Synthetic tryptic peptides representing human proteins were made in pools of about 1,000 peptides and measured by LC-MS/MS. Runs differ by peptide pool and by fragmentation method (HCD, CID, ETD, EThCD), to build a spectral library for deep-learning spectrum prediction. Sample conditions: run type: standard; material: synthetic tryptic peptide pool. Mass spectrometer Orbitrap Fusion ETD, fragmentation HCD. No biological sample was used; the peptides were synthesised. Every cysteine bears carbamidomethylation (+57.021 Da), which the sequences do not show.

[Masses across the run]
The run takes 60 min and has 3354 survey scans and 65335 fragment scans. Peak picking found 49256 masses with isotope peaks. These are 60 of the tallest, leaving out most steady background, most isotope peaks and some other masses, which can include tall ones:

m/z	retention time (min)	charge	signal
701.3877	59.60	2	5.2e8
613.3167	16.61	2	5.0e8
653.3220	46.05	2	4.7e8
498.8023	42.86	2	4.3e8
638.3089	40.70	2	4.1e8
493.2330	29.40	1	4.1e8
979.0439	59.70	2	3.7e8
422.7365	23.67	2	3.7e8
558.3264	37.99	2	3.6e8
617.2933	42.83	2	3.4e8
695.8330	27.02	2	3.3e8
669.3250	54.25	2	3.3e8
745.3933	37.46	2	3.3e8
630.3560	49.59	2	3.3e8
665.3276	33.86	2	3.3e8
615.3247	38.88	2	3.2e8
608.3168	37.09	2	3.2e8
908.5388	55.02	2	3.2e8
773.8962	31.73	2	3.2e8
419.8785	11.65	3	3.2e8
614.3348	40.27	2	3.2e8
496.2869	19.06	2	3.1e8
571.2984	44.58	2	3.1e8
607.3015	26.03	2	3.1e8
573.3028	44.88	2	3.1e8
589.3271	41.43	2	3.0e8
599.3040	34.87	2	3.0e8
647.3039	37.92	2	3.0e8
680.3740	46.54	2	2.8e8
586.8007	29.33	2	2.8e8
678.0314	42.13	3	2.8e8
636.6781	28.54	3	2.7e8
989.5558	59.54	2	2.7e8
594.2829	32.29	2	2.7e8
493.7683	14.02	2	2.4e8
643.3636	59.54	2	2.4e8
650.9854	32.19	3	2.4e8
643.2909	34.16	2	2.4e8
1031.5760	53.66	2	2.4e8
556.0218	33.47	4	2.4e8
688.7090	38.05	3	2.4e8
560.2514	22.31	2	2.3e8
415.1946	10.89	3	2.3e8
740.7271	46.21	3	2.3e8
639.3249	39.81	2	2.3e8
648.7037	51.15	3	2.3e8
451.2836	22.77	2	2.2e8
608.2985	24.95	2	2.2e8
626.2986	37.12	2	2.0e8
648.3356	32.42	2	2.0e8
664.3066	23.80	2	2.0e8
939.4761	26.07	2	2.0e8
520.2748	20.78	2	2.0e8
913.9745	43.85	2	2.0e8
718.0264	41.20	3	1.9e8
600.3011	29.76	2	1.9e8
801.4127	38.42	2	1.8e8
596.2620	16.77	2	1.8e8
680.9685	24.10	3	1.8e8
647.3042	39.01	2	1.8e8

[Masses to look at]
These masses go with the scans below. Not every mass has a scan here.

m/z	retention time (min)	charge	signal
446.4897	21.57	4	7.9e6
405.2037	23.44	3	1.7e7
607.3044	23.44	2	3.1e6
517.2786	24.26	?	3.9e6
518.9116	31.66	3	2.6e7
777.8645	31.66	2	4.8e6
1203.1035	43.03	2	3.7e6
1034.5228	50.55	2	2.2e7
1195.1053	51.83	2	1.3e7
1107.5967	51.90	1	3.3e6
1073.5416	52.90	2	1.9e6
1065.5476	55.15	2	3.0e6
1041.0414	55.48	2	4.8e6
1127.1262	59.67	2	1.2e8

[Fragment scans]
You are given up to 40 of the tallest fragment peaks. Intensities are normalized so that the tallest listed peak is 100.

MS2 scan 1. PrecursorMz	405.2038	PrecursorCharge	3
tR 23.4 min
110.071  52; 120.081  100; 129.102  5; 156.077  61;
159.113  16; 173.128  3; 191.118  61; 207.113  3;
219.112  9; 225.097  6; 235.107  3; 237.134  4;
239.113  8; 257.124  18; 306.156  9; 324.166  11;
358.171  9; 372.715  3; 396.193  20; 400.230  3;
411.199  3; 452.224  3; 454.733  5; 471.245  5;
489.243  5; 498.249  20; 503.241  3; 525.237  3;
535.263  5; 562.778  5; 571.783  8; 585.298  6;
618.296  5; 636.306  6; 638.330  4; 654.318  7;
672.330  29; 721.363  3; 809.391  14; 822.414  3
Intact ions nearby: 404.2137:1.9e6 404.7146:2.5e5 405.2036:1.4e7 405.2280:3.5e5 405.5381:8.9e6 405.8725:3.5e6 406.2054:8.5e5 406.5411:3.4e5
Peak identities: 156.08 (y1); 257.12 (y2); 358.17 (y3); 585.30 (y5); 672.33 (y6); 809.39 (y7); 454.73 (y8^2+); 498.25 (y9^2+); 571.78 (y10^2+); 219.11 (b2); 239.11 (y2-H2O); 654.32 (y6-H2O); 396.19 (y7-H2O^2+); 489.24 (y9-H2O^2+); 562.78 (y10-H2O^2+); 191.12 (a2); 207.11 (internal FS-CO); 225.10 (internal HS); 235.11 (internal FS); 237.13 (internal VH); 306.16 (internal SVH-H2O); 324.17 (internal SVH); 411.20 (internal SVHS); 452.22 (internal HSNL); 110.07 (imm(H)); 120.08 (imm(F))
Assignment: AFSVHSNLTTH
Match probability: 99%

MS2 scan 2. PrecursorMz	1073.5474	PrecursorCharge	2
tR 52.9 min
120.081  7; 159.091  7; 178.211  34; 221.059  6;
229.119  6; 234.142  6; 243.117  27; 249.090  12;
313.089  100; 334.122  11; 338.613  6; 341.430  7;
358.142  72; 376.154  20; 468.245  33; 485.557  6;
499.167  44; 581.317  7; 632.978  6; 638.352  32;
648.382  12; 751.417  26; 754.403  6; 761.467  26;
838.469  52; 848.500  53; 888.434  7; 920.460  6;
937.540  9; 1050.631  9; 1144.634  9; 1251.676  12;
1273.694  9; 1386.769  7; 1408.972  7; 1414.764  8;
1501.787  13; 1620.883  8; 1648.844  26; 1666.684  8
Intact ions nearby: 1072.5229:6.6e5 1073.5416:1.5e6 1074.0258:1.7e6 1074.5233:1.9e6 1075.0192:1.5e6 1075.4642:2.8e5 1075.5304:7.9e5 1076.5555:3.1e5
Peak identities: 234.14 (y2); 468.25 (y4); 638.35 (y6); 838.47 (y8); 937.54 (y9); 1050.63 (y10); 1251.68 (y12); 1414.76 (y13); 229.12 (b2); 376.15 (b3); 358.14 (b3-H2O); 120.08 (imm(F))
Assignment: EVM[+15.9949]LENYSNLVSLGISFSK
Match probability: 90%

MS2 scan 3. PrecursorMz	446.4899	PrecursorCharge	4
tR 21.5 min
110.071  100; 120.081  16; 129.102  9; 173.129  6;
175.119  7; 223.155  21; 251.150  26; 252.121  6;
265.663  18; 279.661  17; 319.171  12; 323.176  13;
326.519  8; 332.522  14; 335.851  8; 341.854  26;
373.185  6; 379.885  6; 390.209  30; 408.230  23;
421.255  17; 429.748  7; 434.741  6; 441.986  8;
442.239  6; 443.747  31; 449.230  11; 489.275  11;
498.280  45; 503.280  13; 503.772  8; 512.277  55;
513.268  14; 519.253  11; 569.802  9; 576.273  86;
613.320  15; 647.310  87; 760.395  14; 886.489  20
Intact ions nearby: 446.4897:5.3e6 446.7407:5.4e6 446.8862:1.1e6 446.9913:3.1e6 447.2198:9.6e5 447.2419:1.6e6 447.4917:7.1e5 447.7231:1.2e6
Peak identities: 175.12 (y1); 319.17 (y3); 390.21 (y4); 519.25 (y5); 576.27 (y6); 647.31 (y7); 760.40 (y8); 449.23 (y9^2+); 569.80 (y12^2+); 613.32 (y13^2+); 251.15 (b2); 421.26 (b4); 279.66 (b5^2+); 323.18 (b6^2+); 408.23 (b8^2+); 886.49 (b9); 443.75 (b9^2+); 512.28 (b10^2+); 341.85 (b10^3+); 373.19 (y4-NH3); 434.74 (b9-H2O^2+); 223.16 (a2); 441.99 (parent-H2O^4+); 110.07 (imm(H)); 442.24 (parent-H2O^4+ isotope)
Assignment: HLIGHSLGAHLAGEAGSR
Match probability: 99%

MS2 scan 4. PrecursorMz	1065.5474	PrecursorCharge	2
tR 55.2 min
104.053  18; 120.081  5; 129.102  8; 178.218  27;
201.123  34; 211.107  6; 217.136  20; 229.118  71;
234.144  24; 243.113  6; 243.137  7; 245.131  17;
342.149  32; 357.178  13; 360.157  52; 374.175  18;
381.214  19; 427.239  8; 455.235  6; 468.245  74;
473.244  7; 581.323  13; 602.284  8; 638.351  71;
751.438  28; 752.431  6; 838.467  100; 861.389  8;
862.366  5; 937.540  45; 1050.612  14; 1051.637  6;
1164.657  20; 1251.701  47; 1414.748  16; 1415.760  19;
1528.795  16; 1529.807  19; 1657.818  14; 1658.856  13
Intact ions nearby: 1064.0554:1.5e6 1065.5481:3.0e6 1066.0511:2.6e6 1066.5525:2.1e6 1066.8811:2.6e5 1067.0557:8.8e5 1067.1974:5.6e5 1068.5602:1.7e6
Compared with scan 2, this peptide measures about 16.00 Da lighter. Recurring here: that scan's y2, y4, y6, y8, y9, y10, y12 and y13. Moved by the same mass: scan 2's b3 to 360.16.
Peak identities: 234.14 (y2); 381.21 (y3); 468.25 (y4); 581.32 (y5); 638.35 (y6); 751.44 (y7); 838.47 (y8); 937.54 (y9); 1050.61 (y10); 1164.66 (y11); 1251.70 (y12); 1414.75 (y13); 1528.80 (y14); 1657.82 (y15); 229.12 (b2); 360.16 (b3); 473.24 (b4); 602.28 (b5); 129.10 (y1-H2O); 211.11 (b2-H2O); 342.15 (b3-H2O); 455.24 (b4-H2O); 861.39 (b7-H2O); 862.37 (b7-NH3); 201.12 (a2); 217.14 (internal ML-CO); 243.14 (internal LE); 245.13 (internal ML); 357.18 (internal LEN); 374.18 (internal MLE); 104.05 (imm(M)); 120.08 (imm(F)); 752.43 (y7 isotope); 1415.76 (y13 isotope); 1529.81 (y14 isotope)
Assignment: EVMLENYSNLVSLGISFSK
Match probability: 99%

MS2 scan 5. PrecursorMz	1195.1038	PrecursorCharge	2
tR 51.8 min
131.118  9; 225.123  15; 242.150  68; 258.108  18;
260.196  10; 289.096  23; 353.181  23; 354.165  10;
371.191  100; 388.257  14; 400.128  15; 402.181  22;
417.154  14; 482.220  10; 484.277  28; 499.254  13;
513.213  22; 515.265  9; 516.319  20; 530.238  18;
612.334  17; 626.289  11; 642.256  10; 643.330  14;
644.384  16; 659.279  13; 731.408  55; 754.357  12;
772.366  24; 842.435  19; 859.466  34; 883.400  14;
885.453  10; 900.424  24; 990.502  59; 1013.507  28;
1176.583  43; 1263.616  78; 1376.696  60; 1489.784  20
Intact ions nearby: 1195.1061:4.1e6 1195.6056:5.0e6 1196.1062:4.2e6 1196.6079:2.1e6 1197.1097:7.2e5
Peak identities: 260.20 (y2); 388.26 (y3); 516.32 (y4); 731.41 (y6); 859.47 (y7); 990.50 (y8); 1176.58 (y9); 1263.62 (y10); 1376.70 (y11); 1489.78 (y12); 242.15 (b2); 371.19 (b3); 484.28 (b4); 612.33 (b5); 772.37 (b6); 900.42 (b7); 1013.51 (b8); 842.44 (y7-NH3); 225.12 (b2-NH3); 353.18 (b3-H2O); 354.17 (b3-NH3); 754.36 (b6-H2O); 883.40 (b7-NH3); 258.11 (internal QE); 289.10 (internal QC); 402.18 (internal LQC); 417.15 (internal QCQ); 499.25 (internal QELQ); 515.27 (internal CQIL); 530.24 (internal LQCQ)
Assignment: IQELQCQILSWMQSQQQIK
Match probability: 99%

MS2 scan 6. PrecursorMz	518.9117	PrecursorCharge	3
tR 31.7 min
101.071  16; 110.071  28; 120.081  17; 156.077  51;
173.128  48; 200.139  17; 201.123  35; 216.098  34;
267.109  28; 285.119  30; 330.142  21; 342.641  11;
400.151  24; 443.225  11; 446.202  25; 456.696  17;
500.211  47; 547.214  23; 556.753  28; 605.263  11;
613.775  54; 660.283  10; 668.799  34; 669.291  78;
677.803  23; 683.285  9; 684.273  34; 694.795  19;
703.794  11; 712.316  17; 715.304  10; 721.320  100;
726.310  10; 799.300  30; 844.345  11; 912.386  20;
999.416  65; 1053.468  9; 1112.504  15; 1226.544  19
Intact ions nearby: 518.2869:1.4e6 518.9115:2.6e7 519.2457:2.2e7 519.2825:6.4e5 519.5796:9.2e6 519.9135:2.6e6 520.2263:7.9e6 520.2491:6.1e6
Peak identities: 156.08 (y1); 285.12 (y2); 547.21 (y4); 684.27 (y5); 342.64 (y5^2+); 799.30 (y6); 912.39 (y7); 456.70 (y7^2+); 999.42 (y8); 500.21 (y8^2+); 1112.50 (y9); 556.75 (y9^2+); 1226.54 (y10); 613.78 (y10^2+); 677.80 (y11^2+); 721.32 (y12^2+); 201.12 (b2); 443.23 (b4); 267.11 (y2-H2O); 605.26 (y10-NH3^2+); 668.80 (y11-H2O^2+); 669.29 (y11-NH3^2+); 712.32 (y12-H2O^2+); 173.13 (a2); 216.10 (internal SQ); 330.14 (internal SQN); 101.07 (imm(Q)); 110.07 (imm(H)); 120.08 (imm(F))
Assignment: LSQNLSLDHFDEH
Match probability: 99%

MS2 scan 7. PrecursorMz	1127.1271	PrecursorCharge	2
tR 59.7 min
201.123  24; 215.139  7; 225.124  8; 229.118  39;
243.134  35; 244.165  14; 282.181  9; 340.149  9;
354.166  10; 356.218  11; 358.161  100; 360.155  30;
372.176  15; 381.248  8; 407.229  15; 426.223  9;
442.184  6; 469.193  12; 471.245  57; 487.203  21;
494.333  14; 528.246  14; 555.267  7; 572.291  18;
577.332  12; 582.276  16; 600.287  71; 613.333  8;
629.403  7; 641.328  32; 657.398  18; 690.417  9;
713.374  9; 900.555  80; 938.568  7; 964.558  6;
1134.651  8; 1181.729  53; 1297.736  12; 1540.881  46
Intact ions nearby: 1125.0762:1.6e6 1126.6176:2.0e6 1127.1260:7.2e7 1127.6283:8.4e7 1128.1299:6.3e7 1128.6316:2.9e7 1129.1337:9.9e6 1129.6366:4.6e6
Peak identities: 244.17 (y2); 407.23 (y3); 577.33 (y5); 690.42 (y6); 900.56 (y8); 1181.73 (y11); 1540.88 (y14); 229.12 (b2); 358.16 (b3); 471.25 (b4); 600.29 (b5); 713.37 (b6); 340.15 (b3-H2O); 582.28 (b5-H2O); 201.12 (a2); 572.29 (a5); 215.14 (internal LE-CO); 225.12 (internal LE-H2O); 243.13 (internal LE); 282.18 (internal PAI); 354.17 (internal ELE-H2O); 356.22 (internal LEL); 360.16 (internal PFD); 372.18 (internal ELE); 381.25 (internal PLLG); 494.33 (internal PLLGI); 528.25 (internal PFDPA); 641.33 (internal PFDPAI); 657.40 (internal PLLGIY)
Assignment: DLELEIPFDPAIPLLGIYPK
Match probability: 99%

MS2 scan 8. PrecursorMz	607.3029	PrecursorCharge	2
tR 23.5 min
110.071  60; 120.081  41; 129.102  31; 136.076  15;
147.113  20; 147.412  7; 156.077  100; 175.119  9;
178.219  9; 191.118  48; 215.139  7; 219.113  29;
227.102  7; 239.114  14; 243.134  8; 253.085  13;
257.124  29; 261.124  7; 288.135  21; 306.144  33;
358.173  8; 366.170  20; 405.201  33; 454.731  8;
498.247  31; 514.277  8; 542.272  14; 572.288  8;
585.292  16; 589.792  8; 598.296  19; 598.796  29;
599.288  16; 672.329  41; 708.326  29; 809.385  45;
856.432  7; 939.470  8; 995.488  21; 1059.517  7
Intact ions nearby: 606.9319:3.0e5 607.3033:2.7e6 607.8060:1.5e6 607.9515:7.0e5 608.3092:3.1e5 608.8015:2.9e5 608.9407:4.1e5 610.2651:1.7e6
Same neutral mass as scan 1, at another charge and at about the same time. The peaks in common include that scan's y1, y2, y3, y5, y6, y7, y8^2+ and y9^2+.
Peak identities: 156.08 (y1); 257.12 (y2); 358.17 (y3); 585.29 (y5); 672.33 (y6); 809.39 (y7); 454.73 (y8^2+); 995.49 (y9); 498.25 (y9^2+); 219.11 (b2); 306.14 (b3); 542.27 (b5); 856.43 (b8); 239.11 (y2-H2O); 288.14 (b3-H2O); 939.47 (b9-H2O); 191.12 (a2); 514.28 (a5); 598.30 (parent-H2O^2+); 215.14 (internal LT); 110.07 (imm(H)); 120.08 (imm(F))
Assignment: AFSVHSNLTTH
Match probability: 99%

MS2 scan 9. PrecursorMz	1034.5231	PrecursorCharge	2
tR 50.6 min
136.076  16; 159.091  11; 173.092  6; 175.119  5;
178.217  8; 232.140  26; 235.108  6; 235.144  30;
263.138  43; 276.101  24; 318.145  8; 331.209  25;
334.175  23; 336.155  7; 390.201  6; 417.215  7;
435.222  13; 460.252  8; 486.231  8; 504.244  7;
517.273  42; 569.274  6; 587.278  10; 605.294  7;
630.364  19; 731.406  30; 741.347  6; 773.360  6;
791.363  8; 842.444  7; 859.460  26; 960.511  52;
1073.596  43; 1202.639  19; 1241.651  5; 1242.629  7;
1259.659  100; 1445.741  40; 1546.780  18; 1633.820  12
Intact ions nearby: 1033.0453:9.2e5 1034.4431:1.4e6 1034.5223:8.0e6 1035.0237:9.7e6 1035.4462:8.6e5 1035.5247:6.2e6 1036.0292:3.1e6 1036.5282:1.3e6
Peak identities: 175.12 (y1); 232.14 (y2); 331.21 (y3); 460.25 (y4); 517.27 (y5); 731.41 (y7); 859.46 (y8); 960.51 (y9); 1073.60 (y10); 1202.64 (y11); 1259.66 (y12); 1445.74 (y13); 1546.78 (y14); 1633.82 (y15); 263.14 (b2); 334.18 (b3); 435.22 (b4); 842.44 (y8-NH3); 1241.65 (y12-H2O); 1242.63 (y12-NH3); 417.22 (b4-H2O); 504.24 (b5-H2O); 605.29 (b6-H2O); 235.14 (a2); 173.09 (internal AT); 235.11 (internal YA); 318.15 (internal YAT-H2O); 336.16 (internal YAT); 486.23 (internal WGEL); 136.08 (imm(Y)); 159.09 (imm(W))
Assignment: VYATSTWGELTQTLGEVGR
Match probability: 99%

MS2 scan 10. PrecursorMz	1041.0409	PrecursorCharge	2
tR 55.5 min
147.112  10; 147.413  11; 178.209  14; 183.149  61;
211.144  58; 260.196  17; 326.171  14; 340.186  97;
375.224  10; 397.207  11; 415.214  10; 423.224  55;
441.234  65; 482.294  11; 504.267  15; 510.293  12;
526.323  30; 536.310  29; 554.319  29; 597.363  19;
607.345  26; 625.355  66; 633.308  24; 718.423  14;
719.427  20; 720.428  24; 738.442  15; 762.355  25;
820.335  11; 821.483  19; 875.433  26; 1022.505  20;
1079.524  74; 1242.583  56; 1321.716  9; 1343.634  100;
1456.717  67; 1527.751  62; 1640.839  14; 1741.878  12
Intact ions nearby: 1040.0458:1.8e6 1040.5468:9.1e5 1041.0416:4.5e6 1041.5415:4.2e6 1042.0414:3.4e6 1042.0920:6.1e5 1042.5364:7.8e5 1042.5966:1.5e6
Peak identities: 147.11 (y1); 260.20 (y2); 375.22 (y3); 504.27 (y4); 633.31 (y5); 762.36 (y6); 875.43 (y7); 1022.51 (y8); 1079.52 (y9); 1242.58 (y10); 1343.63 (y11); 1456.72 (y12); 1527.75 (y13); 1640.84 (y14); 1741.88 (y15); 211.14 (b2); 340.19 (b3); 441.23 (b4); 554.32 (b5); 625.36 (b6); 738.44 (b7); 423.22 (b4-H2O); 536.31 (b5-H2O); 607.35 (b6-H2O); 720.43 (b7-H2O); 821.48 (b8-H2O); 183.15 (a2); 526.32 (a5); 597.36 (a6); 415.21 (internal ETLA)
Assignment: PLETLALTYGFLEEEDLK
Match probability: 99%

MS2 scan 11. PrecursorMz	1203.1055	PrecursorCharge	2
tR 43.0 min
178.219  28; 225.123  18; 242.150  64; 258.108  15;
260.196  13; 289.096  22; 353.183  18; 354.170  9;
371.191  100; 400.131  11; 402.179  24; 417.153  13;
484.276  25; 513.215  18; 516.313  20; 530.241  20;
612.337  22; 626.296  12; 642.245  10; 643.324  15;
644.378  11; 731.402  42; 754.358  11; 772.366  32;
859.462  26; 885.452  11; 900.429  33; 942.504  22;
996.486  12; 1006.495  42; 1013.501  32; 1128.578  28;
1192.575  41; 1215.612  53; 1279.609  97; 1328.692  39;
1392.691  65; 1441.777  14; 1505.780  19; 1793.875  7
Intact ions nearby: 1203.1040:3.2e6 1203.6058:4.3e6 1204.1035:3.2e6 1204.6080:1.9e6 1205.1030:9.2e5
Compared with scan 5, the neutral mass is about 16.00 Da heavier. Shared peaks include that scan's b5, b6, b7, b8, y2, y4, y6 and y7. Moved by the same mass: that scan's y8 to 1006.50, y9 to 1192.58, y10 to 1279.61, y11 to 1392.69, y12 to 1505.78.
Peak identities: 260.20 (y2); 516.31 (y4); 644.38 (y5); 731.40 (y6); 859.46 (y7); 1006.50 (y8); 1192.58 (y9); 1279.61 (y10); 1392.69 (y11); 1505.78 (y12); 1793.88 (y14); 242.15 (b2); 371.19 (b3); 484.28 (b4); 612.34 (b5); 772.37 (b6); 900.43 (b7); 1013.50 (b8); 942.50 (y8-CH4SO); 1128.58 (y9-CH4SO); 1215.61 (y10-CH4SO); 1328.69 (y11-CH4SO); 1441.78 (y12-CH4SO); 225.12 (b2-NH3); 353.18 (b3-H2O); 354.17 (b3-NH3); 754.36 (b6-H2O); 996.49 (b8-NH3); 258.11 (internal QE); 289.10 (internal QC); 402.18 (internal LQC); 417.15 (internal QCQ); 530.24 (internal LQCQ)
Assignment: IQELQCQILSWM[+15.9949]QSQQQIK
Match probability: 99%

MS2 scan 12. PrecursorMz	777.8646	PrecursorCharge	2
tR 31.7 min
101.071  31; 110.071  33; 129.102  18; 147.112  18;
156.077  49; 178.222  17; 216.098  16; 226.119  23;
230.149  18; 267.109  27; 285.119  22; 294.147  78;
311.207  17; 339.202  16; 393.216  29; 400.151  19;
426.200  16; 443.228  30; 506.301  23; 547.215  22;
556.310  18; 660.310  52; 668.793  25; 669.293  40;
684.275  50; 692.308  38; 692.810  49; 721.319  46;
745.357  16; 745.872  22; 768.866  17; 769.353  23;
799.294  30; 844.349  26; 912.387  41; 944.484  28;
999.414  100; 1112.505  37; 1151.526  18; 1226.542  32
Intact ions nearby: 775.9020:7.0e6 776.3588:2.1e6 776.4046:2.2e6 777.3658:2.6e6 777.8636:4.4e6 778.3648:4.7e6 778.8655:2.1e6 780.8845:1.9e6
The same neutral mass as scan 6, at another charge and at about the same time. Recurring here: scan 6's y4, y5, y6, y7, y8, y9, y10 and y12^2+.
Peak identities: 156.08 (y1); 285.12 (y2); 400.15 (y3); 547.22 (y4); 684.28 (y5); 799.29 (y6); 912.39 (y7); 999.41 (y8); 1112.51 (y9); 1226.54 (y10); 721.32 (y12^2+); 443.23 (b4); 556.31 (b5); 267.11 (y2-H2O); 668.79 (y11-H2O^2+); 669.29 (y11-NH3^2+); 426.20 (b4-NH3); 768.87 (parent-H2O^2+); 769.35 (parent-NH3^2+); 216.10 (internal SQ); 101.07 (imm(Q)); 110.07 (imm(H))
Assignment: LSQNLSLDHFDEH
Match probability: 99%

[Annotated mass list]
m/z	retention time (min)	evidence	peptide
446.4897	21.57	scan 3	HLIGHSLGAHLAGEAGSR
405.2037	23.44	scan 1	AFSVHSNLTTH
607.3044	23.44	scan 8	AFSVHSNLTTH
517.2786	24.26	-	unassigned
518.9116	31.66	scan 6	LSQNLSLDHFDEH
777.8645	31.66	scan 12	LSQNLSLDHFDEH
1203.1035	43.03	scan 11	IQELQCQILSWM[+15.9949]QSQQQIK
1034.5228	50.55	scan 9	VYATSTWGELTQTLGEVGR
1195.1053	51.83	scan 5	IQELQCQILSWMQSQQQIK
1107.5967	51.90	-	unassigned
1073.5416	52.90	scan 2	EVM[+15.9949]LENYSNLVSLGISFSK
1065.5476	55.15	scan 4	EVMLENYSNLVSLGISFSK
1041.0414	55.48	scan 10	PLETLALTYGFLEEEDLK
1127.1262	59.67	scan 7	DLELEIPFDPAIPLLGIYPK